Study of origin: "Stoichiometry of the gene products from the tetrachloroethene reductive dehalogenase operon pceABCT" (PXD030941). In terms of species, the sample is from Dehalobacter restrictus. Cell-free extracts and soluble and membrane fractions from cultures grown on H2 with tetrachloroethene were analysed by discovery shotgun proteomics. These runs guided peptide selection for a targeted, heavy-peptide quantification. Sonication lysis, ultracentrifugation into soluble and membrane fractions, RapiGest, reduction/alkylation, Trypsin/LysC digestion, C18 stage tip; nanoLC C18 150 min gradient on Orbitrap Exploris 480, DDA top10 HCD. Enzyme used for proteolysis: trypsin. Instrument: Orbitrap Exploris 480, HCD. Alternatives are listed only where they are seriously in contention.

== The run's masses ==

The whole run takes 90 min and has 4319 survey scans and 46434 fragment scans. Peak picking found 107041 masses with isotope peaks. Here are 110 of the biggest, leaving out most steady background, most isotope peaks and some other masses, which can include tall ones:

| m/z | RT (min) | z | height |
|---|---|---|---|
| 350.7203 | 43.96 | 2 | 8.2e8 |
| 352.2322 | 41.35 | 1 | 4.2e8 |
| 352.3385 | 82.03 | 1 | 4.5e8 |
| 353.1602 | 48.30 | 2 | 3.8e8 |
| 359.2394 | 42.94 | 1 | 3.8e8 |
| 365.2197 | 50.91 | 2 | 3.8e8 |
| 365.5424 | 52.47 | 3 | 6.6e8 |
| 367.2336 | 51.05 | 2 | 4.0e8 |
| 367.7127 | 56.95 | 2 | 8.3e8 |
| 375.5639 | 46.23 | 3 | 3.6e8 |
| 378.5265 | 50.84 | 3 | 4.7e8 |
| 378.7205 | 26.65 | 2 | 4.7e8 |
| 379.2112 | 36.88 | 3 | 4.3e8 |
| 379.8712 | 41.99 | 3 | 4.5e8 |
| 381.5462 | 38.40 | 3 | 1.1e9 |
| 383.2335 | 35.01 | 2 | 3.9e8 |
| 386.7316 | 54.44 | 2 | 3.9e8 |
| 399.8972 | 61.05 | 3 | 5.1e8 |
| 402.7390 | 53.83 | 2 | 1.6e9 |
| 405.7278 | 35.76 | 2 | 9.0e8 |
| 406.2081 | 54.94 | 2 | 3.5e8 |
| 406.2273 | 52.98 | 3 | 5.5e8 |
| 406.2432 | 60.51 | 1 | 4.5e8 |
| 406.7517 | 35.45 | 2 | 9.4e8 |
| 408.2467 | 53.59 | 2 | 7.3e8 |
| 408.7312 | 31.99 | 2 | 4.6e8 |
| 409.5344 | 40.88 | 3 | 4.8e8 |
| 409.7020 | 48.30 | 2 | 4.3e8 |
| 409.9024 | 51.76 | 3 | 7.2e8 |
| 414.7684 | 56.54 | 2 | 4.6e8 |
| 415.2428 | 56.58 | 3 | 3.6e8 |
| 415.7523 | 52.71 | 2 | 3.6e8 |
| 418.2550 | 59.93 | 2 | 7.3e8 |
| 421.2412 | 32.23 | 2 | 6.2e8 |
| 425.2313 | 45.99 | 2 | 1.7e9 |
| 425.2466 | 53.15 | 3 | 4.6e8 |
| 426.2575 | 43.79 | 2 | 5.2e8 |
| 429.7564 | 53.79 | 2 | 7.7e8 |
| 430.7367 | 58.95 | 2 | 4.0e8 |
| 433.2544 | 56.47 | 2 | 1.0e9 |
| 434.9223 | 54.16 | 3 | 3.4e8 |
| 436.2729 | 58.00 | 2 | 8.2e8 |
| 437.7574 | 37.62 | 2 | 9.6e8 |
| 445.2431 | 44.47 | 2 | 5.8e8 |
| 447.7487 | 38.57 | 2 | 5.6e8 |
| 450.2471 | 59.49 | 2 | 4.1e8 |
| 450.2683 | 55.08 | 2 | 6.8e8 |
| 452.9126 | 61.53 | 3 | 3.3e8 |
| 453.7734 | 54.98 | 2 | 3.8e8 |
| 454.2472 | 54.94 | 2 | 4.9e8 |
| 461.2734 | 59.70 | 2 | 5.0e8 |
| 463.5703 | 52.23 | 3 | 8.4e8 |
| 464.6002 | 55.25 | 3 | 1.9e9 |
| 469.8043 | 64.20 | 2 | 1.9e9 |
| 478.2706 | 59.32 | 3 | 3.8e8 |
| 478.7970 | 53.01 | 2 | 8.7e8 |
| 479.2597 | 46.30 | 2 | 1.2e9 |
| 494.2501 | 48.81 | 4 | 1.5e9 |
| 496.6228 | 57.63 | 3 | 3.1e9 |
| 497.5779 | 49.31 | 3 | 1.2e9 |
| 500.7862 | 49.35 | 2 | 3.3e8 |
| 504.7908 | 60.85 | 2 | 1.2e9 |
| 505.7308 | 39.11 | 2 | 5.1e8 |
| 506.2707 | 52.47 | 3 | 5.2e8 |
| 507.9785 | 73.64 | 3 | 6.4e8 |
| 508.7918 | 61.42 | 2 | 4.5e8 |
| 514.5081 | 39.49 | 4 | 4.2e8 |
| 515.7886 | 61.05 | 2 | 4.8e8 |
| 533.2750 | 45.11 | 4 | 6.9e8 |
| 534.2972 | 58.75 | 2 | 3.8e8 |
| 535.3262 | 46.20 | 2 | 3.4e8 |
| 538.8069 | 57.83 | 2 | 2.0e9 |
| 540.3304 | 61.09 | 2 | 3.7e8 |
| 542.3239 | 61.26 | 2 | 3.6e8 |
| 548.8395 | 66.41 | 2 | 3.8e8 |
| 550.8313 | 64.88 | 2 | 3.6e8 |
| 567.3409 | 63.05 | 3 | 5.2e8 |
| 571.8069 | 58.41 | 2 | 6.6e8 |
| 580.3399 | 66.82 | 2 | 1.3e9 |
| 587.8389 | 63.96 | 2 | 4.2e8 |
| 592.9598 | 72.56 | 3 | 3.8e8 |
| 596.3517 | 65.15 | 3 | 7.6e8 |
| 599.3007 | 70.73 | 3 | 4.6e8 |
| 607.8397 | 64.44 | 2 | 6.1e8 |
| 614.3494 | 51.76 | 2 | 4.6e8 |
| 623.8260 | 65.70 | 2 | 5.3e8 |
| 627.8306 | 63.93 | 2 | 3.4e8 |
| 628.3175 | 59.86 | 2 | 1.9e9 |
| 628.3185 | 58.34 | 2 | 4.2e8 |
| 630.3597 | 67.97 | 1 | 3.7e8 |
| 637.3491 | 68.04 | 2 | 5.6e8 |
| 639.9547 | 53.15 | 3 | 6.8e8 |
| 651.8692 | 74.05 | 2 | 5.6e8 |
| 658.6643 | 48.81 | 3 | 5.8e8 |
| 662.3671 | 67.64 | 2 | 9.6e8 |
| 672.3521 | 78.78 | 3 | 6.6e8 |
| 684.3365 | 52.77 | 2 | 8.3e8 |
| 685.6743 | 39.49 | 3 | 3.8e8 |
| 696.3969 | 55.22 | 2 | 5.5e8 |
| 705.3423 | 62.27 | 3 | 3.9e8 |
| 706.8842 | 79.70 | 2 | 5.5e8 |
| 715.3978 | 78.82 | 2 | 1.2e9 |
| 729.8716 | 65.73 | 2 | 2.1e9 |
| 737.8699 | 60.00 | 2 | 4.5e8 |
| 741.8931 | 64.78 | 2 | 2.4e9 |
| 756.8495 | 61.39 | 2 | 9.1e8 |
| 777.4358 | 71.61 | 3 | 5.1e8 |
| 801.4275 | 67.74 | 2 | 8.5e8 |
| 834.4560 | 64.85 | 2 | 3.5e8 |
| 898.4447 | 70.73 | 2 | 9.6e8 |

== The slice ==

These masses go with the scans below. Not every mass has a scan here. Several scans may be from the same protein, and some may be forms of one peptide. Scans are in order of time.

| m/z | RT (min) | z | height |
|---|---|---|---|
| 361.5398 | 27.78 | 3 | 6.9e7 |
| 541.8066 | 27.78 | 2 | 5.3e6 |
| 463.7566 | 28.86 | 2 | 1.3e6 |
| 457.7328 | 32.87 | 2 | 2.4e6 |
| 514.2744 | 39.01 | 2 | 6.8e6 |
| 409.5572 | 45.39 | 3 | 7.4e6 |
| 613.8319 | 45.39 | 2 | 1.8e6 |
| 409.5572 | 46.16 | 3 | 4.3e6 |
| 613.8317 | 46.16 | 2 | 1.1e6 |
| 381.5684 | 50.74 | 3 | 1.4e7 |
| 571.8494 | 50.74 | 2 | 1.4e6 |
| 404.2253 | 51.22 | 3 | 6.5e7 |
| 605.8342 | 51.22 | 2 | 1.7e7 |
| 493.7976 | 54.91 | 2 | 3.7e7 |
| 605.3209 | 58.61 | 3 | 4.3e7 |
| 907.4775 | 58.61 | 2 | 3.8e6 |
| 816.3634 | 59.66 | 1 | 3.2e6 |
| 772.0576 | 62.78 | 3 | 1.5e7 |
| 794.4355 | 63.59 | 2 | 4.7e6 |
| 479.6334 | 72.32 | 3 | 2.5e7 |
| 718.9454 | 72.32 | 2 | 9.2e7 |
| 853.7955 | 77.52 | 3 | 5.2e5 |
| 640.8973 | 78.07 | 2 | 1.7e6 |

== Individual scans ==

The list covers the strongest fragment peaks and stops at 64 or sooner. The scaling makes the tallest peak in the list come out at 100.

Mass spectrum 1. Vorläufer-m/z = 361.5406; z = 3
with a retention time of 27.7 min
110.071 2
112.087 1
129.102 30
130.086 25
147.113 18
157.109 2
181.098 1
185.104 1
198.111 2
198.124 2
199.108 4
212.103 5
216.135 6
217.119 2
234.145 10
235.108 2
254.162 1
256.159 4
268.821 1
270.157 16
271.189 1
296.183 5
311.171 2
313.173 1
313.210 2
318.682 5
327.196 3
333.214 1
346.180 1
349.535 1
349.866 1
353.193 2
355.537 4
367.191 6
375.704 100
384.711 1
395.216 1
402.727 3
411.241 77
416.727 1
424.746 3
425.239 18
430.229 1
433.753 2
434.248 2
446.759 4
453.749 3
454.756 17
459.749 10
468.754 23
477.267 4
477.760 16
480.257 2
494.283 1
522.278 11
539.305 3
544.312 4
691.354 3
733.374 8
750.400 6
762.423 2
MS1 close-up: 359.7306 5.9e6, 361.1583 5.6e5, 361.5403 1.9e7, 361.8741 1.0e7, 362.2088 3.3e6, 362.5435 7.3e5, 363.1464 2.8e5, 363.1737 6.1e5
Proposed sequence: RRPEPNVSK (prob. 99%)
From: Ribose-phosphate pyrophosphokinase (prs, A0A857DGK9)
Fragment matches: 375.704 [b_6++], 129.102 [y_1-H2O+], 130.086 [y_1-NH3+], 468.754 [b_8++], 147.113 [y_1+], 425.239 [b_7++], 454.756 [y_8-H2O++], 270.157 [b_4++], 522.278 [b_4-NH3+], 234.145 [y_2+], 459.749 [b_8-H2O++], 733.374 [b_6-NH3+], 367.191 [b_6-NH3++], 750.400 [b_6+], 216.135 [y_2-H2O+], 318.682 [b_5++], 296.183 [b_2-NH3+], 212.103 [internal-PN], 355.537 [prec-H2O+++], 544.312 [y_5+], 539.305 [b_4+], 480.257 [internal-RPEP], 311.171 [internal-PNV], 217.119 [y_2-NH3+], 313.210 [b_2+], 157.109 [b_2++], 254.162 [internal-RP], 333.214 [y_3+], 112.087 [immonium R-NH3], 416.727 [b_7-NH3++], 430.229 [y_4-NH3+]

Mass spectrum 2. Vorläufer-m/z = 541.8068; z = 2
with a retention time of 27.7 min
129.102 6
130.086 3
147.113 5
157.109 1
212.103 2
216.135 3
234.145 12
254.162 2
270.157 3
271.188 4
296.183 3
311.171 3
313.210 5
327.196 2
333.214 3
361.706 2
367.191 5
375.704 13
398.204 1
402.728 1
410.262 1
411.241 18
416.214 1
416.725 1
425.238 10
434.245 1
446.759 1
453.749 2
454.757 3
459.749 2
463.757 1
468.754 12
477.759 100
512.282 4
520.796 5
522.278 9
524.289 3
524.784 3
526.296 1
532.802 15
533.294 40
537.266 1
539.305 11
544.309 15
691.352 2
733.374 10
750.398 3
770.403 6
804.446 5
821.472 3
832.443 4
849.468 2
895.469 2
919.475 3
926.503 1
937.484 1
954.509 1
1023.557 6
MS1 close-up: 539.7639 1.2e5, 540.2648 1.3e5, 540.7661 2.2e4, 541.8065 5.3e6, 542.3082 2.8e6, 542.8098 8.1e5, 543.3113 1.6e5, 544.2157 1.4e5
The same neutral mass as scan 1, at another charge and at about the same time. Recurring here: that scan's b_6+, b_6++, b_7++, b_8++, y_1+, y_2+, y_3+ and y_5+.
Proposed sequence: RRPEPNVSK (prob. 99%)
From: Ribose-phosphate pyrophosphokinase (prs, A0A857DGK9)
Fragment matches: 533.294 [prec-NH3++], 544.309 [y_5+], 532.802 [prec-H2O++], 375.704 [b_6++], 234.145 [y_2+], 468.754 [b_8++], 539.305 [b_4+], 425.238 [b_7++], 733.374 [b_6-NH3+], 522.278 [b_4-NH3+], 129.102 [y_1-H2O+], 770.403 [y_7+], 147.113 [y_1+], 367.191 [b_6-NH3++], 313.210 [b_2+], 832.443 [b_7-NH3+], 296.183 [b_2-NH3+], 130.086 [y_1-NH3+], 270.157 [b_4++], 333.214 [y_3+], 311.171 [internal-PNV], 750.398 [b_6+], 821.472 [a_7+], 216.135 [y_2-H2O+], 919.475 [b_8-NH3+], 212.103 [internal-PN], 459.749 [b_8-H2O++], 849.468 [b_7+], 254.162 [internal-RP], 416.725 [b_7-NH3++], 926.503 [y_8+], 398.204 [internal-PNVS], 410.262 [b_3+], 526.296 [y_5-H2O+], 537.266 [internal-PEPNV], 463.757 [y_8++]

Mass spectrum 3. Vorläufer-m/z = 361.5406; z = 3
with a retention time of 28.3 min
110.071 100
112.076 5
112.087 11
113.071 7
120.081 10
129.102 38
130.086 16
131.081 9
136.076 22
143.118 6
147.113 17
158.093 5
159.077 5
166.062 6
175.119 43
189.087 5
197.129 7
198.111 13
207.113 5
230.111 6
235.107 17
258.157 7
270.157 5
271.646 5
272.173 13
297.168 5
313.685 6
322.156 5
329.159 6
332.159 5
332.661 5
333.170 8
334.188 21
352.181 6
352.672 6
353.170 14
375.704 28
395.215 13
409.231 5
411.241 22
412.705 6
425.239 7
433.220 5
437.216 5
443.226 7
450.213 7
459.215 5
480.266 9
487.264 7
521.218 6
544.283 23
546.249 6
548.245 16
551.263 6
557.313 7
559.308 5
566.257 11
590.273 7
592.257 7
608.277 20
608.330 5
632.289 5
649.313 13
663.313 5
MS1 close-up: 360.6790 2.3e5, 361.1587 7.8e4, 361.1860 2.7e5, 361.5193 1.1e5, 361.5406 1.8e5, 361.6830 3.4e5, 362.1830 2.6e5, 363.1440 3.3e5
The same precursor as scan 1. Recurring here: that scan's b_4++, b_6++, b_7++ and y_1+.
Proposed sequence: RRPEPNVSK (prob. 90%)
From: Ribose-phosphate pyrophosphokinase (prs, A0A857DGK9)
Fragment matches: 129.102 [y_1-H2O+], 375.704 [b_6++], 147.113 [y_1+], 130.086 [y_1-NH3+], 112.087 [immonium R-NH3], 425.239 [b_7++], 270.157 [b_4++]

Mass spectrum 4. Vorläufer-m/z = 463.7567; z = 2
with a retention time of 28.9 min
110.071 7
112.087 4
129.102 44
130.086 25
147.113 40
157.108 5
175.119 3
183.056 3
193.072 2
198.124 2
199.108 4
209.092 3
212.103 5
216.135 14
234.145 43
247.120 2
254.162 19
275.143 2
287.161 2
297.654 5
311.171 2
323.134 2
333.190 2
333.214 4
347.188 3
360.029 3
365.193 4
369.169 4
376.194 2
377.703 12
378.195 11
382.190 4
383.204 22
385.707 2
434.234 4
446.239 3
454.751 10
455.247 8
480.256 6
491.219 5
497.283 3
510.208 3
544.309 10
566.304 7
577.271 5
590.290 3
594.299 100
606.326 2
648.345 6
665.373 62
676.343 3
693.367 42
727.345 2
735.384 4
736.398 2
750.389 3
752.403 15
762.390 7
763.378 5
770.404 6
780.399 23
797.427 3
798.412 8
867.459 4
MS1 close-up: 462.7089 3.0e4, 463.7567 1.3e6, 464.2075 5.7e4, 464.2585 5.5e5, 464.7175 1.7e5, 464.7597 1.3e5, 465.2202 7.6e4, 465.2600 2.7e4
Against scan 2, the neutral mass is about 156.10 Da lighter. The peaks in common include that scan's y_1+, y_2+, y_3+, y_5+ and y_7+. Moved by the same mass, divided by the ion's charge: that scan's b_3+ to 254.162 (b_2+ here), b_4+ to 383.204 (b_3+ here), b_6+ to 594.299 (b_5+ here), b_6++ to 297.654 (b_5++ here), b_7+ to 693.367 (b_6+ here).
Proposed sequence: RPEPNVSK (prob. 99%)
From: Ribose-phosphate pyrophosphokinase (prs, A0A857DGK9)
Fragment matches: 594.299 [b_5+], 665.373 [a_6+], 129.102 [y_1-H2O+], 234.145 [y_2+], 693.367 [b_6+], 147.113 [y_1+], 130.086 [y_1-NH3+], 780.399 [b_7+], 383.204 [b_3+], 254.162 [b_2+], 752.403 [a_7+], 216.135 [y_2-H2O+], 544.309 [y_5+], 454.751 [prec-H2O++], 455.247 [prec-NH3++], 566.304 [a_5+], 762.390 [b_7-H2O+], 770.404 [y_7+], 480.256 [b_4+], 212.103 [internal-PN], 297.654 [b_5++], 577.271 [b_5-NH3+], 763.378 [b_7-NH3+], 112.087 [immonium R-NH3], 333.214 [y_3+], 382.190 [b_7-NH3++], 365.193 [b_3-H2O+], 347.188 [b_6++], 676.343 [b_6-NH3+], 311.171 [internal-PNV], 385.707 [y_7++]

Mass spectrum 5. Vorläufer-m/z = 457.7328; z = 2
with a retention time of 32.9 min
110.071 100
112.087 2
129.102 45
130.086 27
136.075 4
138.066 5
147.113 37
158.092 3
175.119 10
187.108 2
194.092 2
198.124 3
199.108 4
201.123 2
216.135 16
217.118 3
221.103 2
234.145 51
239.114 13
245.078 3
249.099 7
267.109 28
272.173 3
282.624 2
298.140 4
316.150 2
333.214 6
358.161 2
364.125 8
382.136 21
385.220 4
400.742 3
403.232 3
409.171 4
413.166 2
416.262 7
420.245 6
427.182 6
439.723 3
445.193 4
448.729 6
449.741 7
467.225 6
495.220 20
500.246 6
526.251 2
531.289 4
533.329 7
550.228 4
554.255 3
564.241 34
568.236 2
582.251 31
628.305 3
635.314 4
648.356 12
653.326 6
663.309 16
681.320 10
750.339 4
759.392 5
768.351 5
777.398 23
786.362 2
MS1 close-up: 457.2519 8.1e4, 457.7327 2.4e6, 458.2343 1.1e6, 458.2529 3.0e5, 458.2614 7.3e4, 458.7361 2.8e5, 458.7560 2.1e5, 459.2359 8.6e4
Proposed sequence: HEDLSVSK (prob. 99%)
From: Ribose-phosphate pyrophosphokinase (prs, A0A857DGK9)
Fragment matches: 110.071 [immonium H], 234.145 [y_2+], 129.102 [y_1-H2O+], 147.113 [y_1+], 564.241 [b_5-H2O+], 582.251 [b_5+], 267.109 [b_2+], 130.086 [y_1-NH3+], 777.398 [y_7+], 382.136 [b_3+], 495.220 [b_4+], 663.309 [b_6-H2O+], 216.135 [y_2-H2O+], 239.114 [a_2+], 648.356 [y_6+], 681.320 [b_6+], 364.125 [b_3-H2O+], 249.099 [b_2-H2O+], 533.329 [y_5+], 653.326 [a_6+], 333.214 [y_3+], 467.225 [a_4+], 448.729 [prec-H2O++], 420.245 [y_4+], 759.392 [y_7-H2O+], 768.351 [b_7+], 750.339 [b_7-H2O+], 298.140 [internal-DLS-H2O], 445.193 [internal-EDLS], 554.255 [a_5+], 245.078 [internal-ED], 217.118 [y_2-NH3+], 358.161 [internal-EDL], 282.624 [b_5-H2O++], 316.150 [internal-DLS], 187.108 [internal-SV], 201.123 [internal-LS]

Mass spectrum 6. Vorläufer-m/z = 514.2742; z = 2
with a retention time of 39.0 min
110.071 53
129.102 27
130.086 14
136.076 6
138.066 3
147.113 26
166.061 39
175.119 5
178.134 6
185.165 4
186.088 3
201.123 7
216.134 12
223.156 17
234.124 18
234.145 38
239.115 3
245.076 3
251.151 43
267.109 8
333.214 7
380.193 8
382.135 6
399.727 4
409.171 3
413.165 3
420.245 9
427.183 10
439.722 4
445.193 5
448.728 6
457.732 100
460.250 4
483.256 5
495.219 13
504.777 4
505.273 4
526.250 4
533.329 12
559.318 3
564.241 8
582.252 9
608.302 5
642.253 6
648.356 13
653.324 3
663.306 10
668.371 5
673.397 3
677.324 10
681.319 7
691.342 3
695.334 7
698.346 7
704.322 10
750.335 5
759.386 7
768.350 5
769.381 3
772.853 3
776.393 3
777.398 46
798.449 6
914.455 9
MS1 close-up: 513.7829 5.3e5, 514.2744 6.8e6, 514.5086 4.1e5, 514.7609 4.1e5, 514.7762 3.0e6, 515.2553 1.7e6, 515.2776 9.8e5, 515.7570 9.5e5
Relative to scan 5, this peptide measures about 113.08 Da heavier. Shared peaks include scan 5's y_1+, y_2+, y_3+, y_4+, y_5+, y_6+ and y_7+. Shifted by that mass: that scan's b_2+ to 380.193 (b_3+ here), b_3+ to 495.219 (b_4+ here), b_4+ to 608.302 (b_5+ here), b_5+ to 695.334 (b_6+ here).
Proposed sequence: IHEDLSVSK (prob. 99%)
From: Ribose-phosphate pyrophosphokinase (prs, A0A857DGK9)
Fragment matches: 457.732 [y_8++], 110.071 [immonium H], 777.398 [y_7+], 251.151 [b_2+], 234.145 [y_2+], 129.102 [y_1-H2O+], 147.113 [y_1+], 223.156 [a_2+], 130.086 [y_1-NH3+], 648.356 [y_6+], 495.219 [b_4+], 216.134 [y_2-H2O+], 533.329 [y_5+], 677.324 [b_6-H2O+], 914.455 [y_8+], 420.245 [y_4+], 267.109 [internal-HE], 380.193 [b_3+], 695.334 [b_6+], 759.386 [y_7-H2O+], 333.214 [y_3+], 201.123 [internal-LS], 382.135 [internal-HED], 448.728 [y_8-H2O++], 608.302 [b_5+], 445.193 [internal-EDLS], 505.273 [prec-H2O++], 776.393 [b_7-H2O+], 239.115 [internal-HE-CO], 245.076 [internal-ED]

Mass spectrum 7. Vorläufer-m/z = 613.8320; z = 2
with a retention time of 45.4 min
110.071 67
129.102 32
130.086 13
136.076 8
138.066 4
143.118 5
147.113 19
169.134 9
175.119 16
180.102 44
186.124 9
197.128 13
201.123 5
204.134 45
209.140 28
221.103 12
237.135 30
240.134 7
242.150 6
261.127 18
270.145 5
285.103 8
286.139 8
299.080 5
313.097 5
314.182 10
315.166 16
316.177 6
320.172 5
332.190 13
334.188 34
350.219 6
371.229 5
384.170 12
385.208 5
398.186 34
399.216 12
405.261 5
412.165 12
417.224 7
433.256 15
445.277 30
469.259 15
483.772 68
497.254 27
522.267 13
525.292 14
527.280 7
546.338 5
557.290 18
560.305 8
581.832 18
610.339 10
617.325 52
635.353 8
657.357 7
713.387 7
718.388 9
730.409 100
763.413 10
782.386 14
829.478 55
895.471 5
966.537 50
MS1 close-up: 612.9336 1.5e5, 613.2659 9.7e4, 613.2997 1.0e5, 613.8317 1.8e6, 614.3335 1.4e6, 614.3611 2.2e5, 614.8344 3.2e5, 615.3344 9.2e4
Proposed sequence: IM(+15.99)HVIGDLQGK (prob. 99%)
From: Ribose-phosphate pyrophosphokinase (prs, A0A857DGK9)
Fragment matches: 730.409 [y_7+], 483.772 [y_9++], 110.071 [immonium H], 829.478 [y_8+], 617.325 [y_6+], 966.537 [y_9+], 204.134 [y_2+], 398.186 [b_3+], 334.188 [b_6++], 129.102 [y_1-H2O+], 445.277 [y_4+], 237.135 [internal-HV], 209.140 [internal-HV-CO], 497.254 [b_4+], 147.113 [y_1+], 261.127 [b_2+], 557.290 [y_10++], 581.832 [prec-CH4SO++], 315.166 [y_3-NH3+], 469.259 [a_4+], 433.256 [b_4-CH4SO+], 525.292 [y_10-CH4SO++], 782.386 [b_7+], 130.086 [y_1-NH3+], 332.190 [y_3+], 197.128 [b_2-CH4SO+], 384.170 [internal-M(+15.99)HV], 610.339 [b_5+], 314.182 [y_3-H2O+], 186.124 [y_2-H2O+], 718.388 [b_7-CH4SO+], 560.305 [y_5+], 285.103 [internal-M(+15.99)H], 286.139 [internal-IGD], 713.387 [y_7-NH3+], 350.219 [internal-HVI], 242.150 [internal-LQ], 546.338 [b_5-CH4SO+], 895.471 [b_8+], 385.208 [internal-VIGD]

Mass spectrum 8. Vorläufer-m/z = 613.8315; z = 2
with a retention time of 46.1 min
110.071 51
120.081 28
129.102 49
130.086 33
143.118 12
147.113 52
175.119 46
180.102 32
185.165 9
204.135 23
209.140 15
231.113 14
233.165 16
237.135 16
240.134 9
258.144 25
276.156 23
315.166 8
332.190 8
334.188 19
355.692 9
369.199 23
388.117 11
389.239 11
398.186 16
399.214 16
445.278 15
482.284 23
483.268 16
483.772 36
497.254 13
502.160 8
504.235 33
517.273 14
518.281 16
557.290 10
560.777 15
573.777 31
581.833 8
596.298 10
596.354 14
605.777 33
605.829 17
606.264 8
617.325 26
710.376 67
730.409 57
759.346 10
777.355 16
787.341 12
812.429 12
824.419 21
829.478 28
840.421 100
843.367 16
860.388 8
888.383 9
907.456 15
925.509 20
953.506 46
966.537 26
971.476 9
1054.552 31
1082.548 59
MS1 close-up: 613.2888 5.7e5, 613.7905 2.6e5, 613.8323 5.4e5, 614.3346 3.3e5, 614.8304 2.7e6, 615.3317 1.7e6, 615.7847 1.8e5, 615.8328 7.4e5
Same precursor as scan 7. Recurring here: that scan's y_3+, y_4+, y_6+, y_7+, y_8+, y_9+, y_9++ and y_10++.
Proposed sequence: IM(+15.99)HVIGDLQGK (prob. 99%)
From: Ribose-phosphate pyrophosphokinase (prs, A0A857DGK9)
Fragment matches: 730.409 [y_7+], 147.113 [y_1+], 110.071 [immonium H], 129.102 [y_1-H2O+], 483.772 [y_9++], 130.086 [y_1-NH3+], 829.478 [y_8+], 617.325 [y_6+], 966.537 [y_9+], 204.135 [y_2+], 334.188 [b_6++], 398.186 [b_3+], 445.278 [y_4+], 497.254 [b_4+], 557.290 [y_10++], 315.166 [y_3-NH3+], 332.190 [y_3+], 581.833 [prec-CH4SO++]
Likely also present: RTPQLDELEK [z=2] - 276.156 [y_2+], 389.239 [y_3+], 483.268 [b_4+], 518.281 [y_4+], 596.354 [b_5+], 840.421 [b_7+], 953.506 [b_8+], 1082.548 [b_9+]

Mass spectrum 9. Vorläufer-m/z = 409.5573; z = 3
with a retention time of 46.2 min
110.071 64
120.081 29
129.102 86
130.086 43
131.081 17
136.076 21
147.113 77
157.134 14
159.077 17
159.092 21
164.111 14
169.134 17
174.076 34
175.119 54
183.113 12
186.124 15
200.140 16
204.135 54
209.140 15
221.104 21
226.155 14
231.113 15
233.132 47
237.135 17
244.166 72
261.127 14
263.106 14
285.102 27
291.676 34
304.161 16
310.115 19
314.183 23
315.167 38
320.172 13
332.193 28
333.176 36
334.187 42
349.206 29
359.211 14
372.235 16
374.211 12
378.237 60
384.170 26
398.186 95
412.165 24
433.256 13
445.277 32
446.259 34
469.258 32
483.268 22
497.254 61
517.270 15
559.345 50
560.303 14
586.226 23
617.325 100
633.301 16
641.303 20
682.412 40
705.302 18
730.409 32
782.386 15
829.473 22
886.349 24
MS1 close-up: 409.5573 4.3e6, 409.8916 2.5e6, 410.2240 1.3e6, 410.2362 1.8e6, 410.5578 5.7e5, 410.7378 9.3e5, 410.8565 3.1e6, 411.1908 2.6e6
Same neutral mass as scan 7, at another charge. The peaks in common include that scan's y_1+, y_2+, y_3+, y_4+, y_5+, y_6+, y_7+ and y_8+.
Proposed sequence: IM(+15.99)HVIGDLQGK (prob. 99%)
From: Ribose-phosphate pyrophosphokinase (prs, A0A857DGK9)
Fragment matches: 617.325 [y_6+], 398.186 [b_3+], 129.102 [y_1-H2O+], 147.113 [y_1+], 110.071 [immonium H], 497.254 [b_4+], 204.135 [y_2+], 233.132 [a_2+], 130.086 [y_1-NH3+], 334.187 [b_6++], 315.167 [y_3-NH3+], 730.409 [y_7+], 469.258 [a_4+], 445.277 [y_4+], 332.193 [y_3+], 384.170 [internal-M(+15.99)HV], 314.183 [y_3-H2O+], 829.473 [y_8+], 782.386 [b_7+], 186.124 [y_2-H2O+], 560.303 [y_5+], 261.127 [b_2+], 433.256 [b_4-CH4SO+]

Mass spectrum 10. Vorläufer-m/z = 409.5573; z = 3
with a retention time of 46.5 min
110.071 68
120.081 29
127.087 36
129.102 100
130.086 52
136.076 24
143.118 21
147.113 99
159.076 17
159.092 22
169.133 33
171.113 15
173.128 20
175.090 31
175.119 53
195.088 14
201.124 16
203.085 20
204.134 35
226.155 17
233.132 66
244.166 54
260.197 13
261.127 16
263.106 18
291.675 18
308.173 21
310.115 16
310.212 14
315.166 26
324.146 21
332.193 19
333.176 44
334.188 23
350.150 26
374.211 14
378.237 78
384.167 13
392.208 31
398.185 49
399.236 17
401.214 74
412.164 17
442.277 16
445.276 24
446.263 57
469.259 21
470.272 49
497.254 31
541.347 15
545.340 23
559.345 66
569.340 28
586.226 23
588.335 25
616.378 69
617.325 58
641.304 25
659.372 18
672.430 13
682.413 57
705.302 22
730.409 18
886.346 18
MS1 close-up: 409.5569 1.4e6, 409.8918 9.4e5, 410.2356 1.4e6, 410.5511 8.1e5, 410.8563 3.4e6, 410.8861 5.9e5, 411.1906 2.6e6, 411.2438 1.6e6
Same precursor as scan 9 and at about the same time. The peaks in common include scan 9's b_3+, b_4+, y_1+, y_2+, y_3+, y_4+, y_6+ and y_7+.
Proposed sequence: IM(+15.99)HVIGDLQGK (prob. 99%)
From: Ribose-phosphate pyrophosphokinase (prs, A0A857DGK9)
Fragment matches: 129.102 [y_1-H2O+], 147.113 [y_1+], 110.071 [immonium H], 233.132 [a_2+], 617.325 [y_6+], 130.086 [y_1-NH3+], 398.185 [b_3+], 204.134 [y_2+], 497.254 [b_4+], 315.166 [y_3-NH3+], 445.276 [y_4+], 334.188 [b_3-CH4SO+], 469.259 [a_4+], 332.193 [y_3+], 730.409 [y_7+], 261.127 [b_2+], 384.167 [internal-M(+15.99)HV]

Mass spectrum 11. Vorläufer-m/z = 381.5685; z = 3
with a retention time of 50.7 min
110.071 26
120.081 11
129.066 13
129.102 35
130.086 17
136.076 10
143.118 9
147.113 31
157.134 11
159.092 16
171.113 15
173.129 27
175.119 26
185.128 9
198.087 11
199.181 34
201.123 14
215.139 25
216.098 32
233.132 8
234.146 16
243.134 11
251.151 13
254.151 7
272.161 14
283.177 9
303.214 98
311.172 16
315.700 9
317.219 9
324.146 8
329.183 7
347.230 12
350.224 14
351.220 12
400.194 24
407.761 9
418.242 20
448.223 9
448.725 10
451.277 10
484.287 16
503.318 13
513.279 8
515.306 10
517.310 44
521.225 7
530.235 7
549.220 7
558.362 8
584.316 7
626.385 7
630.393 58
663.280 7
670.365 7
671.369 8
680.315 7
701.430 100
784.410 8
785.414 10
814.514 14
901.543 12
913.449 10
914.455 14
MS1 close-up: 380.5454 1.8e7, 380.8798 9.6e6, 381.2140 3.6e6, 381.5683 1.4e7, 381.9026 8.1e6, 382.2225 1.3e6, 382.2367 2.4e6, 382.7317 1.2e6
Proposed sequence: IGASLAIVDKR (prob. 99%)
From: Ribose-phosphate pyrophosphokinase (prs, A0A857DGK9)
Fragment matches: 701.430 [y_6+], 303.214 [y_2+], 630.393 [y_5+], 517.310 [y_4+], 216.098 [internal-GAS], 173.129 [internal-SL-CO], 175.119 [y_1+], 418.242 [y_3+], 311.172 [b_4-H2O+], 171.113 [b_2+], 201.123 [internal-SL], 272.161 [internal-ASL], 814.514 [y_7+], 129.066 [internal-GA], 351.220 [y_6++], 901.543 [y_8+], 157.134 [internal-LA-CO], 198.087 [internal-GAS-H2O], 515.306 [y_10++], 451.277 [y_8++], 185.128 [internal-LA], 143.118 [a_2+], 315.700 [y_5++], 407.761 [y_7++], 329.183 [b_4+], 254.151 [internal-ASL-H2O], 626.385 [b_7+]
Likely also present: IIENWHLSK [z=3] - 147.113 [y_1+], 234.146 [y_2+], 347.230 [y_3+], 484.287 [y_4+], 670.365 [y_5+], 784.410 [y_6+], 913.449 [y_7+]

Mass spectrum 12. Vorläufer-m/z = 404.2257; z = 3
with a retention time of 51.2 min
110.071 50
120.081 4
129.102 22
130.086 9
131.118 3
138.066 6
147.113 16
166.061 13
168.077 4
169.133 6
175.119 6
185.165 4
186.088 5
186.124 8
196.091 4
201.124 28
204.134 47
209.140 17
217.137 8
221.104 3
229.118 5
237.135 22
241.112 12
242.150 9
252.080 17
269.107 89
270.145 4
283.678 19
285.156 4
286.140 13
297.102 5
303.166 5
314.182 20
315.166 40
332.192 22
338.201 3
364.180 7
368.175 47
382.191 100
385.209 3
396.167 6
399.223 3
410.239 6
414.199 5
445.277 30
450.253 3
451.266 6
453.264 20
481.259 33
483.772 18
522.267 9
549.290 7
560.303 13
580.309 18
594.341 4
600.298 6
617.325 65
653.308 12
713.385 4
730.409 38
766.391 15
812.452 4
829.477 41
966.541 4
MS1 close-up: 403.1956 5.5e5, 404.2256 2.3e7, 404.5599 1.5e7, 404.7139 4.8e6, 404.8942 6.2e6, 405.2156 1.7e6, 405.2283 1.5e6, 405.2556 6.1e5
Compared with scan 8, this peptide measures about 15.99 Da lighter. The peaks in common include scan 8's y_2+, y_3+, y_4+, y_6+, y_7+, y_8+, y_9+ and y_9++. Moved by the same mass, divided by the ion's charge: that scan's b_3+ to 382.191, b_4+ to 481.259, y_10++ to 549.290.
Proposed sequence: IMHVIGDLQGK (prob. 99%)
From: Ribose-phosphate pyrophosphokinase (prs, A0A857DGK9)
Fragment matches: 382.191 [b_3+], 269.107 [internal-MH], 617.325 [y_6+], 110.071 [immonium H], 204.134 [y_2+], 368.175 [internal-MHV], 829.477 [y_8+], 315.166 [y_3-NH3+], 730.409 [y_7+], 481.259 [b_4+], 445.277 [y_4+], 201.124 [internal-DL-CO], 129.102 [y_1-H2O+], 332.192 [y_3+], 237.135 [internal-HV], 453.264 [a_4+], 314.182 [y_3-H2O+], 483.772 [y_9++], 209.140 [internal-HV-CO], 147.113 [y_1+], 766.391 [b_7+], 560.303 [y_5+], 286.140 [internal-IGD], 241.112 [internal-MH-CO], 130.086 [y_1-NH3+], 242.150 [internal-LQ], 217.137 [a_2+], 186.124 [y_2-H2O+], 549.290 [y_10++], 364.180 [b_3-H2O+], 600.298 [y_6-NH3+], 414.199 [internal-GDLQ], 229.118 [internal-DL], 186.088 [internal-QG], 812.452 [y_8-NH3+], 713.385 [y_7-NH3+], 966.541 [y_9+], 594.341 [b_5+], 399.223 [internal-IGDL], 385.209 [internal-VIGD]

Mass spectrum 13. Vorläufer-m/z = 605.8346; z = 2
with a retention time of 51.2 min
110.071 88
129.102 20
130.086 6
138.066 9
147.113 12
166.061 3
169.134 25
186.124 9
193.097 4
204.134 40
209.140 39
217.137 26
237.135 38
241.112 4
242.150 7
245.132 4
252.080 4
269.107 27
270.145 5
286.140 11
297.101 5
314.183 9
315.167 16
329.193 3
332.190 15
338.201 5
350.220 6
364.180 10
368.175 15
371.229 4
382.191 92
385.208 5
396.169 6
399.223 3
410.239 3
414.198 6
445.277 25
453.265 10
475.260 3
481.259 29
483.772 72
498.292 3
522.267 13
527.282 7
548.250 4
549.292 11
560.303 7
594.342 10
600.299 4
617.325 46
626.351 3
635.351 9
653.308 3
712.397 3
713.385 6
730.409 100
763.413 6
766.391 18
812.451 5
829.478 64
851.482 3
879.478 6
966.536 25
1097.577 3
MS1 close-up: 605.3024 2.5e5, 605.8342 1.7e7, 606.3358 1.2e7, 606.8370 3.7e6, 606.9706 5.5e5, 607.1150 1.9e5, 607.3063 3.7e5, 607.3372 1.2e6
The same neutral mass as scan 12, at another charge and at about the same time. Recurring here: scan 12's y_4+, y_5+, y_6+, y_7+, y_8+, y_9+, y_9++ and y_10++.
Proposed sequence: IMHVIGDLQGK (prob. 99%)
From: Ribose-phosphate pyrophosphokinase (prs, A0A857DGK9)
Fragment matches: 730.409 [y_7+], 382.191 [b_3+], 110.071 [immonium H], 483.772 [y_9++], 829.478 [y_8+], 617.325 [y_6+], 204.134 [y_2+], 209.140 [internal-HV-CO], 237.135 [internal-HV], 481.259 [b_4+], 269.107 [internal-MH], 217.137 [a_2+], 445.277 [y_4+], 966.536 [y_9+], 129.102 [y_1-H2O+], 766.391 [b_7+], 315.167 [y_3-NH3+], 332.190 [y_3+], 368.175 [internal-MHV], 147.113 [y_1+], 286.140 [internal-IGD], 549.292 [y_10++], 453.265 [a_4+], 594.342 [b_5+], 364.180 [b_3-H2O+], 186.124 [y_2-H2O+], 314.183 [y_3-H2O+], 560.303 [y_5+], 242.150 [internal-LQ], 350.220 [internal-HVI], 130.086 [y_1-NH3+], 713.385 [y_7-NH3+], 414.198 [internal-GDLQ], 879.478 [b_8+], 812.451 [y_8-NH3+], 385.208 [internal-VIGD], 241.112 [internal-MH-CO], 245.132 [b_2+], 600.299 [y_6-NH3+], 712.397 [y_7-H2O+], 475.260 [y_9-NH3++], 1097.577 [y_10+], 851.482 [a_8+], 399.223 [internal-IGDL]

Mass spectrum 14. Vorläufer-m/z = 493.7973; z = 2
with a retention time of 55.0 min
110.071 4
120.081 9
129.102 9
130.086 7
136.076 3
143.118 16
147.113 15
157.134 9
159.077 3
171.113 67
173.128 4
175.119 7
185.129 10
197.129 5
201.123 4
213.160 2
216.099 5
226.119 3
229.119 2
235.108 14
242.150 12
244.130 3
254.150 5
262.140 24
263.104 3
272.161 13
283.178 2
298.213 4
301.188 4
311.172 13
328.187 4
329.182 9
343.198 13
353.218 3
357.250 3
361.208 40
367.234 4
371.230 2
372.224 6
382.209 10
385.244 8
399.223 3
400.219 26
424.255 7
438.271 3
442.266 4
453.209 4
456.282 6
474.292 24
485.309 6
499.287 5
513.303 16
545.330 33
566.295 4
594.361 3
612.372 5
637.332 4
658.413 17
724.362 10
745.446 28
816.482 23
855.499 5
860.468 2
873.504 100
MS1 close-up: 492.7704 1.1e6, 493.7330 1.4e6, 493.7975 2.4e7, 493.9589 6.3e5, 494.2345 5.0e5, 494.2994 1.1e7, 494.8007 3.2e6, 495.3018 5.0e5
Against scan 11, the neutral mass is about 156.10 Da lighter. Recurring here: scan 11's b_2+ and b_4+. Moved by the same mass: scan 11's y_2+ to 147.113 (y_1+ here), y_3+ to 262.140 (y_2+ here), y_4+ to 361.208 (y_3+ here), y_5+ to 474.292 (y_4+ here), y_6+ to 545.330 (y_5+ here).
Proposed sequence: IGASLAIVDK (prob. 99%)
From: Ribose-phosphate pyrophosphokinase (prs, A0A857DGK9)
Fragment matches: 873.504 [y_9+], 171.113 [b_2+], 361.208 [y_3+], 545.330 [y_5+], 745.446 [y_7+], 474.292 [y_4+], 262.140 [y_2+], 816.482 [y_8+], 658.413 [y_6+], 513.303 [b_6+], 143.118 [a_2+], 147.113 [y_1+], 272.161 [internal-ASL], 311.172 [b_4-H2O+], 343.198 [y_3-H2O+], 242.150 [b_3+], 185.129 [internal-LA], 129.102 [y_1-H2O+], 329.182 [b_4+], 157.134 [internal-LA-CO], 385.244 [internal-SLAI], 130.086 [y_1-NH3+], 424.255 [b_5-H2O+], 456.282 [y_4-H2O+], 485.309 [a_6+], 216.099 [internal-GAS], 254.150 [internal-ASL-H2O], 855.499 [y_9-H2O+], 173.128 [internal-SL-CO], 301.188 [a_4+], 201.123 [internal-SL], 442.266 [b_5+], 328.187 [internal-IVD], 298.213 [internal-LAI], 159.077 [internal-AS], 244.130 [y_2-H2O+], 399.223 [internal-AIVD], 213.160 [internal-IV]

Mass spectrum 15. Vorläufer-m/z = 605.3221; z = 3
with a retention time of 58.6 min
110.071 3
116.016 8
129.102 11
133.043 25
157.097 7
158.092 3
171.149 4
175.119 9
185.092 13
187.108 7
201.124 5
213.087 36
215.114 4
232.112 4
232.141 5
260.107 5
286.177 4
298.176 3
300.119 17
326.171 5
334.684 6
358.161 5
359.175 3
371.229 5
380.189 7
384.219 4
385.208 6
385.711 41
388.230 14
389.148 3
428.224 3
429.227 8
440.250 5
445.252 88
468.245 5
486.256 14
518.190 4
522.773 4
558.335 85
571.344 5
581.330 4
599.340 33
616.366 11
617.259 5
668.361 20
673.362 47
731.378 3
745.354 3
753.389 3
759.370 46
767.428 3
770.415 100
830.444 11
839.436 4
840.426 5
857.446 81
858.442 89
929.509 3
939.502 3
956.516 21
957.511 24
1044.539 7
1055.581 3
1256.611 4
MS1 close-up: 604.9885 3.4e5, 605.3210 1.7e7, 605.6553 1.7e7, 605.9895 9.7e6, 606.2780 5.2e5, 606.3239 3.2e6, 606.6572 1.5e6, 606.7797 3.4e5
Proposed sequence: KLEDIC(+57.02)VVSPDIGGVGR (prob. 99%)
From: Ribose-phosphate pyrophosphokinase (prs, A0A857DGK9)
Fragment matches: 770.415 [y_8+], 858.442 [b_7+], 445.252 [y_5+], 558.335 [y_6+], 857.446 [y_9+], 673.362 [y_7+], 759.370 [b_6+], 385.711 [y_8++], 213.087 [internal-PD], 599.340 [b_5+], 133.043 [immonium C(cam)], 957.511 [b_8+], 956.516 [y_10+], 300.119 [internal-SPD], 486.256 [b_4+], 388.230 [y_4+], 185.092 [internal-SP], 830.444 [a_7+], 129.102 [internal-GV-CO], 175.119 [y_1+], 429.227 [y_9++], 187.108 [internal-VS], 157.097 [internal-GV], 380.189 [b_6++], 1044.539 [b_9+], 840.426 [b_7-H2O+], 571.344 [a_5+], 326.171 [internal-PDI], 468.245 [b_4-H2O+], 358.161 [internal-LED], 371.229 [b_3+], 232.141 [y_2+], 260.107 [internal-C(+57.02)V], 522.773 [b_9++], 1256.611 [b_11+], 518.190 [internal-EDIC(+57.02)], 286.177 [internal-VVS], 839.436 [y_9-H2O+], 215.114 [y_2-NH3+], 232.112 [internal-C(+57.02)V-CO], 581.330 [b_5-H2O+], 428.224 [y_5-NH3+], 731.378 [a_6+], 753.389 [y_8-NH3+], 359.175 [internal-C(+57.02)VV], 939.502 [b_8-H2O+], 389.148 [internal-DIC(+57.02)], 1055.581 [y_11+], 929.509 [a_8+], 158.092 [y_1-NH3+]

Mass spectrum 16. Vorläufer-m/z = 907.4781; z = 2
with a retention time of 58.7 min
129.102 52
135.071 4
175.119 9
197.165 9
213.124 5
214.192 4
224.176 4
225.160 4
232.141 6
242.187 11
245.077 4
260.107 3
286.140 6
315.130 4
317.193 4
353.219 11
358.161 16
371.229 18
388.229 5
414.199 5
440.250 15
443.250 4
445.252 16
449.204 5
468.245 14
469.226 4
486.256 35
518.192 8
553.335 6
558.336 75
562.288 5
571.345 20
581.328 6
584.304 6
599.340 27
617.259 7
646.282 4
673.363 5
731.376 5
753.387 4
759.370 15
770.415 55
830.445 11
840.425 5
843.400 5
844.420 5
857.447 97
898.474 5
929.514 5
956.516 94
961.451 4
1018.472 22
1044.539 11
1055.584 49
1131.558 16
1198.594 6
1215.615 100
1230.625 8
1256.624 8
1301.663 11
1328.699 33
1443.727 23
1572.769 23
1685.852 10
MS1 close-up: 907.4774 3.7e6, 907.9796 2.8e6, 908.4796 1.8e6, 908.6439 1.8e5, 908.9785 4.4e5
Same neutral mass as scan 15, at another charge and at about the same time. The peaks in common include scan 15's y_4+, y_5+, y_6+, y_7+, y_8+, y_9+, y_10+ and y_11+.
Proposed sequence: KLEDIC(+57.02)VVSPDIGGVGR (prob. 99%)
From: Ribose-phosphate pyrophosphokinase (prs, A0A857DGK9)
Fragment matches: 1215.615 [y_12+], 857.447 [y_9+], 956.516 [y_10+], 558.336 [y_6+], 770.415 [y_8+], 1055.584 [y_11+], 486.256 [b_4+], 1328.699 [y_13+], 599.340 [b_5+], 1572.769 [y_15+], 1443.727 [y_14+], 571.345 [a_5+], 371.229 [b_3+], 445.252 [y_5+], 358.161 [internal-LED], 759.370 [b_6+], 468.245 [b_4-H2O+], 242.187 [b_2+], 1044.539 [b_9+], 353.219 [b_3-H2O+], 1685.852 [y_16+], 175.119 [y_1+], 518.192 [internal-EDIC(+57.02)], 1256.624 [b_11+], 1198.594 [y_12-NH3+], 232.141 [y_2+], 286.140 [internal-DIG], 581.328 [b_5-H2O+], 673.363 [y_7+], 840.425 [b_7-H2O+], 731.376 [a_6+], 898.474 [prec-H2O++], 388.229 [y_4+], 225.160 [b_2-NH3+], 224.176 [b_2-H2O+], 214.192 [a_2+], 245.077 [internal-ED], 469.226 [b_4-NH3+], 753.387 [y_8-NH3+], 260.107 [internal-C(+57.02)V]

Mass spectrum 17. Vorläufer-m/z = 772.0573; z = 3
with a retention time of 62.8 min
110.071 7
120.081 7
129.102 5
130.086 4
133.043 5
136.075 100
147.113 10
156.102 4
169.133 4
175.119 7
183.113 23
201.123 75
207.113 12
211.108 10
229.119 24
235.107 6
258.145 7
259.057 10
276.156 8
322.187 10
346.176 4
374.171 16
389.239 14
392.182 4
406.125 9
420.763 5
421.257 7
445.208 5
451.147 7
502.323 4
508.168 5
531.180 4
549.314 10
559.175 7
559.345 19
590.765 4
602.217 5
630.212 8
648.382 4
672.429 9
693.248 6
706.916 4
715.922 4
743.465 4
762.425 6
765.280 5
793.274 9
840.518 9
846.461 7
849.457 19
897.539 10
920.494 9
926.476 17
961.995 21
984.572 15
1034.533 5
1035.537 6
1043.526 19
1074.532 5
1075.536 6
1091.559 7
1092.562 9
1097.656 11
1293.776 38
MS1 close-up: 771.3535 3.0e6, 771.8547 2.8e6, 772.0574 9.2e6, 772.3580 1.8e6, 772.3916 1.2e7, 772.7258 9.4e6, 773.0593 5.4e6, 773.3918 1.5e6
Proposed sequence: EVYAC(+57.02)C(+57.02)THPVLSGPAIGILEK (prob. 99%)
From: Ribose-phosphate pyrophosphokinase (prs, A0A857DGK9)
Fragment matches: 136.075 [immonium Y], 201.123 [a_2+], 1293.776 [y_13+], 229.119 [b_2+], 961.995 [y_18++], 559.345 [y_5+], 1043.526 [y_19++], 926.476 [y_17++], 374.171 [b_3-H2O+], 984.572 [y_10+], 389.239 [y_3+], 207.113 [internal-YA-CO], 1097.656 [y_11+], 897.539 [y_9+], 211.108 [b_2-H2O+], 147.113 [y_1+], 672.429 [y_6+], 840.518 [y_8+], 276.156 [y_2+], 559.175 [internal-C(+57.02)C(+57.02)TH], 110.071 [immonium H], 258.145 [y_2-H2O+], 846.461 [y_16++], 235.107 [internal-YA], 420.763 [y_8++], 129.102 [y_1-H2O+], 445.208 [b_4-H2O+], 133.043 [immonium C(cam)], 392.182 [b_3+], 130.086 [y_1-NH3+], 706.916 [y_14-H2O++], 743.465 [y_7+], 502.323 [y_4+], 715.922 [y_14++]

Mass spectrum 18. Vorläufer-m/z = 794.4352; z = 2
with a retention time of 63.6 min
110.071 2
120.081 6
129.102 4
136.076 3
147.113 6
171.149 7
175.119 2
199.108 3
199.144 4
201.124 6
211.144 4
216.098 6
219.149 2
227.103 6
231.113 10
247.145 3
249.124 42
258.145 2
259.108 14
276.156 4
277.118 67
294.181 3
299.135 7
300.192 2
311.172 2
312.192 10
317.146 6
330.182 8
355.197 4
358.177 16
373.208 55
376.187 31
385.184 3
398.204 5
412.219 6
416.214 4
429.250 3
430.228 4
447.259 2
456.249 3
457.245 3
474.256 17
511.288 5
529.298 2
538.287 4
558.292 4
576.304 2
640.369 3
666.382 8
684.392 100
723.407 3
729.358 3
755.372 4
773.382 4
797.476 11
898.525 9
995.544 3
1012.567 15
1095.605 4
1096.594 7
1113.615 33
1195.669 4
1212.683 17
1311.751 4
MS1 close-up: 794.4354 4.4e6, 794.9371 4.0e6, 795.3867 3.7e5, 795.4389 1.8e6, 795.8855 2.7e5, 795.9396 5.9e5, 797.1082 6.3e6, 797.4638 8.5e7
Proposed sequence: EFVVTNTIPLTPEK (prob. 99%)
From: Ribose-phosphate pyrophosphokinase (prs, A0A857DGK9)
Fragment matches: 684.392 [y_6+], 277.118 [b_2+], 373.208 [y_3+], 249.124 [a_2+], 1113.615 [y_10+], 376.187 [b_3+], 1212.683 [y_11+], 474.256 [y_4+], 358.177 [b_3-H2O+], 1012.567 [y_9+], 259.108 [b_2-H2O+], 797.476 [y_7+], 312.192 [internal-TIP], 898.525 [y_8+], 666.382 [y_6-H2O+], 171.149 [internal-VV-CO], 1096.594 [b_10-H2O+], 299.135 [internal-TNT-H2O], 317.146 [internal-TNT], 147.113 [y_1+], 201.124 [internal-VT], 216.098 [internal-TN], 227.103 [internal-PE], 120.081 [immonium F], 558.292 [b_5-H2O+], 1311.751 [y_12+], 773.382 [b_7-H2O+], 430.228 [internal-TNTI], 199.144 [internal-VV], 276.156 [y_2+], 538.287 [internal-PLTPE], 1095.605 [y_10-H2O+], 416.214 [internal-VTNT], 211.144 [internal-IP], 129.102 [y_1-H2O+], 355.197 [y_3-H2O+], 457.245 [b_4-H2O+], 995.544 [y_9-NH3+], 456.249 [y_4-H2O+], 247.145 [internal-FV], 294.181 [internal-TIP-H2O], 199.108 [internal-TP], 219.149 [internal-FV-CO], 447.259 [internal-FVVT], 258.145 [y_2-H2O+], 300.192 [internal-VVT], 576.304 [b_5+]

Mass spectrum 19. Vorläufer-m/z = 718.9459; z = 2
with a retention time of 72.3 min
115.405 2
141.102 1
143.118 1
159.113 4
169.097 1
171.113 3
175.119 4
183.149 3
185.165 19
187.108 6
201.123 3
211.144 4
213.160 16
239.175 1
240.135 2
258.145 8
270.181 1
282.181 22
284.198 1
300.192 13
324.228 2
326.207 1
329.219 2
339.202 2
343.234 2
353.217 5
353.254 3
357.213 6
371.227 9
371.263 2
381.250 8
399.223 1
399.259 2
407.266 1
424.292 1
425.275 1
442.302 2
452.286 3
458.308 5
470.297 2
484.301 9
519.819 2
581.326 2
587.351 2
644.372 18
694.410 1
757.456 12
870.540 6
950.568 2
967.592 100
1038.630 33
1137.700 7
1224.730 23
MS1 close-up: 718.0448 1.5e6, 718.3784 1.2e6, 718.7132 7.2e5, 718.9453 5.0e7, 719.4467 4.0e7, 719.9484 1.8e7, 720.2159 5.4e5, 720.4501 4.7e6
Proposed sequence: VLSVAPLLGEAIVR (prob. 99%)
From: Ribose-phosphate pyrophosphokinase (prs, A0A857DGK9)
Fragment matches: 967.592 [y_9+], 1038.630 [y_10+], 1224.730 [y_12+], 282.181 [b_3-H2O+], 185.165 [a_2+], 644.372 [y_6+], 213.160 [b_2+], 300.192 [b_3+], 757.456 [y_7+], 371.227 [internal-LSVA], 484.301 [y_9++], 258.145 [internal-SVA], 381.250 [b_4-H2O+], 1137.700 [y_11+], 187.108 [internal-SV], 870.540 [y_8+], 458.308 [y_4+], 159.113 [internal-SV-CO], 211.144 [internal-PL], 175.119 [y_1+], 183.149 [internal-PL-CO], 452.286 [b_5-H2O+], 171.113 [internal-VA], 201.123 [internal-LS], 581.326 [internal-PLLGEA], 470.297 [b_5+], 371.263 [a_4+], 950.568 [y_9-NH3+], 519.819 [y_10++], 442.302 [a_5+], 324.228 [internal-PLL], 587.351 [y_5+], 240.135 [internal-SVA-H2O], 399.259 [b_4+], 284.198 [internal-LLG], 143.118 [internal-VA-CO], 169.097 [internal-AP], 141.102 [internal-AP-CO]

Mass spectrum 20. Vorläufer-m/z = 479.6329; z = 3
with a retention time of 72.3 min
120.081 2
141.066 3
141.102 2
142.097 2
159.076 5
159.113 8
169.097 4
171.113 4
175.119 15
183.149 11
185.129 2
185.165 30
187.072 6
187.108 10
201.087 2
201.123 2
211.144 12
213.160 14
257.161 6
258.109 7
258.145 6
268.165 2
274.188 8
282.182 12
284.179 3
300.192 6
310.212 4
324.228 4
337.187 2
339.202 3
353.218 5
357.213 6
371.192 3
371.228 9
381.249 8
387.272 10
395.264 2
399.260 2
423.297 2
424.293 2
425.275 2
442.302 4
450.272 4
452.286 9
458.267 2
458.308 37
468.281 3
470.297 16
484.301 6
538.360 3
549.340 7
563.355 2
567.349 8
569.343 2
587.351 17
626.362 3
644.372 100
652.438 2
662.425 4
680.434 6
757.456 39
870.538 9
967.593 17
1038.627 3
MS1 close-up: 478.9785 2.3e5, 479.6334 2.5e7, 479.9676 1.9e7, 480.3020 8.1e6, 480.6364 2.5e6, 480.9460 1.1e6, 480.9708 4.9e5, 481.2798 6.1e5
Same neutral mass as scan 19, at another charge and at about the same time. Recurring here: that scan's y_4+, y_5+, y_6+, y_7+, y_8+, y_9+, y_9++ and y_10+.
Proposed sequence: VLSVAPLLGEAIVR (prob. 99%)
From: Ribose-phosphate pyrophosphokinase (prs, A0A857DGK9)
Fragment matches: 644.372 [y_6+], 757.456 [y_7+], 458.308 [y_4+], 185.165 [a_2+], 587.351 [y_5+], 967.593 [y_9+], 470.297 [b_5+], 175.119 [y_1+], 213.160 [b_2+], 211.144 [internal-PL], 282.182 [b_3-H2O+], 183.149 [internal-PL-CO], 187.108 [internal-SV], 387.272 [y_3+], 452.286 [b_5-H2O+], 870.538 [y_8+], 371.228 [internal-LSVA], 274.188 [y_2+], 567.349 [b_6+], 381.249 [b_4-H2O+], 159.113 [internal-SV-CO], 258.109 [internal-GEA], 549.340 [b_6-H2O+], 484.301 [y_9++], 187.072 [internal-GE], 258.145 [internal-SVA], 680.434 [b_7+], 300.192 [b_3+], 257.161 [y_2-NH3+], 159.076 [internal-GE-CO], 171.113 [internal-VA], 662.425 [b_7-H2O+], 442.302 [a_5+], 169.097 [internal-AP], 324.228 [internal-PLL], 1038.627 [y_10+], 371.192 [internal-LGEA], 626.362 [y_6-H2O+], 201.123 [internal-LS], 652.438 [a_7+], 399.260 [b_4+], 201.087 [internal-EA], 395.264 [internal-APLL], 185.129 [internal-AI], 141.102 [internal-AP-CO], 268.165 [internal-VAP]

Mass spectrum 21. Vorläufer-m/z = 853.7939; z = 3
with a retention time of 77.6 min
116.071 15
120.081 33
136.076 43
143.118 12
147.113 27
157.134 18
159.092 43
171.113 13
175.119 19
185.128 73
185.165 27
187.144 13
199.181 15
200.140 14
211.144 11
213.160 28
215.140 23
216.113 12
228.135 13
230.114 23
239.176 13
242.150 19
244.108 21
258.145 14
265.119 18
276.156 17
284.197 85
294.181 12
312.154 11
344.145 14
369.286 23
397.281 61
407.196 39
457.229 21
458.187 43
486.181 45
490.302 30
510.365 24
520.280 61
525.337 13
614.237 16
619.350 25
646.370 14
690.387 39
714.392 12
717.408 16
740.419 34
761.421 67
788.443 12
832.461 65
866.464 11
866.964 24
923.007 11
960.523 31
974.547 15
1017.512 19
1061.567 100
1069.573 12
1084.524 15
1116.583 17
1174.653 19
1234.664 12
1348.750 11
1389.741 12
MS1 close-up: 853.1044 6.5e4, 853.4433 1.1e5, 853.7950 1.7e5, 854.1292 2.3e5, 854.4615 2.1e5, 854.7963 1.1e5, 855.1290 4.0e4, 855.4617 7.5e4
Proposed sequence: IAVLIDDITDTGGTITQAAAVLMEK (prob. 99%)
From: Ribose-phosphate pyrophosphokinase (prs, A0A857DGK9)
Fragment matches: 1061.567 [y_10+], 284.197 [b_3+], 185.128 [b_2+], 761.421 [y_7+], 832.461 [y_8+], 397.281 [b_4+], 520.280 [y_4+], 690.387 [y_6+], 407.196 [y_3+], 740.419 [b_7+], 960.523 [y_9+], 213.160 [internal-VL], 185.165 [internal-VL-CO], 147.113 [y_1+], 619.350 [y_5+], 510.365 [b_5+], 215.140 [internal-IT], 230.114 [internal-TQ], 369.286 [a_4+], 457.229 [internal-LIDD], 1174.653 [y_11+], 242.150 [internal-AAV], 157.134 [a_2+], 276.156 [y_2+], 258.145 [y_2-H2O+], 344.145 [internal-IDD], 171.113 [internal-AV], 187.144 [internal-IT-CO], 1069.573 [b_10+], 1389.741 [y_14+], 143.118 [internal-AV-CO]

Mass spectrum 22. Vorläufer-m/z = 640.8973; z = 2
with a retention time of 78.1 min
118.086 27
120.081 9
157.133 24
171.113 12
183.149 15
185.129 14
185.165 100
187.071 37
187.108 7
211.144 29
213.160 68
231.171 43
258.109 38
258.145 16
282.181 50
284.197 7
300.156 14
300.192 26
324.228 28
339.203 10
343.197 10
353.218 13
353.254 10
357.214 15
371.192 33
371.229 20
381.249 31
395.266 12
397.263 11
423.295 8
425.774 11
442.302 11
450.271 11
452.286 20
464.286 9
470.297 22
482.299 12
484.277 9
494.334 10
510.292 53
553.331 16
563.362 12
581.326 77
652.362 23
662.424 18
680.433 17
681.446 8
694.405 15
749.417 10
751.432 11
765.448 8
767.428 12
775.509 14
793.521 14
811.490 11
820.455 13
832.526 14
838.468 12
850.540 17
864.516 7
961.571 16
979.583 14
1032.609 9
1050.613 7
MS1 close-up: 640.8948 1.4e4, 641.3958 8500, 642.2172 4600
Against scan 20, this peptide measures about 156.10 Da lighter. Shared peaks include scan 20's b_2+, b_3+, b_5+ and b_7+. Shifted by that mass: that scan's y_2+ to 118.086 (y_1+ here), y_3+ to 231.171 (y_2+ here), y_9+ to 811.490 (y_8+ here).
Proposed sequence: VLSVAPLLGEAIV (prob. 99%)
From: Ribose-phosphate pyrophosphokinase (prs, A0A857DGK9)
Fragment matches: 185.165 [a_2+], 581.326 [internal-PLLGEA], 213.160 [b_2+], 510.292 [internal-PLLGE], 282.181 [b_3-H2O+], 231.171 [y_2+], 258.109 [internal-GEA], 187.071 [internal-GE], 371.192 [internal-LGEA], 381.249 [b_4-H2O+], 211.144 [internal-PL], 324.228 [internal-PLL], 118.086 [y_1+], 300.192 [b_3+], 157.133 [internal-AI-CO], 470.297 [b_5+], 452.286 [b_5-H2O+], 371.229 [internal-LSVA], 662.424 [b_7-H2O+], 680.433 [b_7+], 850.540 [b_9+], 961.571 [b_10-H2O+], 258.145 [internal-SVA], 183.149 [internal-PL-CO], 979.583 [b_10+], 793.521 [b_8+], 300.156 [internal-LGE], 185.129 [internal-AI], 775.509 [b_8-H2O+], 832.526 [b_9-H2O+], 395.266 [internal-APLL], 171.113 [internal-VA], 811.490 [y_8+], 442.302 [a_5+], 1032.609 [b_11-H2O+], 864.516 [y_9-H2O+], 1050.613 [b_11+], 284.197 [y_3-H2O+], 187.108 [internal-SV]

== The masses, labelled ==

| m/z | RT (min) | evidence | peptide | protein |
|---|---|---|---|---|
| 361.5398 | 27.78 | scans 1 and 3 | RRPEPNVSK | prs |
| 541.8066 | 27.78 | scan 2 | RRPEPNVSK | prs |
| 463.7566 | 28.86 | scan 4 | RPEPNVSK | prs |
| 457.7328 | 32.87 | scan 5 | HEDLSVSK | prs |
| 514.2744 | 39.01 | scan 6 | IHEDLSVSK | prs |
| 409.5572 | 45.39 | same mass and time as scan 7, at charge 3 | IM(+15.99)HVIGDLQGK | prs |
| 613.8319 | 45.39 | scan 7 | IM(+15.99)HVIGDLQGK | prs |
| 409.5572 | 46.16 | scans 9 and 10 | IM(+15.99)HVIGDLQGK | prs |
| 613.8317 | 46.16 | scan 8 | IM(+15.99)HVIGDLQGK | prs |
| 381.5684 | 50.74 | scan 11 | IGASLAIVDKR | prs |
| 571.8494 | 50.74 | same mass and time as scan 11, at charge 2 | IGASLAIVDKR | prs |
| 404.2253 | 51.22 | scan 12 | IMHVIGDLQGK | prs |
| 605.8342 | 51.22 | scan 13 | IMHVIGDLQGK | prs |
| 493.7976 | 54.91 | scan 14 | IGASLAIVDK | prs |
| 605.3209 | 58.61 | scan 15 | KLEDIC(+57.02)VVSPDIGGVGR | prs |
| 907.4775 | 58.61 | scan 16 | KLEDIC(+57.02)VVSPDIGGVGR | prs |
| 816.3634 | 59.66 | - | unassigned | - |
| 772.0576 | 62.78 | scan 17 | EVYAC(+57.02)C(+57.02)THPVLSGPAIGILEK | prs |
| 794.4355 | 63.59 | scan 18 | EFVVTNTIPLTPEK | prs |
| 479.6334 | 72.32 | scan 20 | VLSVAPLLGEAIVR | prs |
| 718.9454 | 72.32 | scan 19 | VLSVAPLLGEAIVR | prs |
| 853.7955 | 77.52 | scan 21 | IAVLIDDITDTGGTITQAAAVLMEK | prs |
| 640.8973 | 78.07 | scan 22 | VLSVAPLLGEAIV | prs |

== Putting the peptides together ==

- Scans 1, 2, 3, 4, 5, 6, 7, 8, 9, 10, 11, 12, 13, 14, 15, 16, 17, 18, 19, 20, 21 and 22: 13 peptides of Ribose-phosphate pyrophosphokinase (prs, A0A857DGK9). These scans cover residues 161-177, 185-239, 243-263, 268-281 and 288-310 of its 313 residues.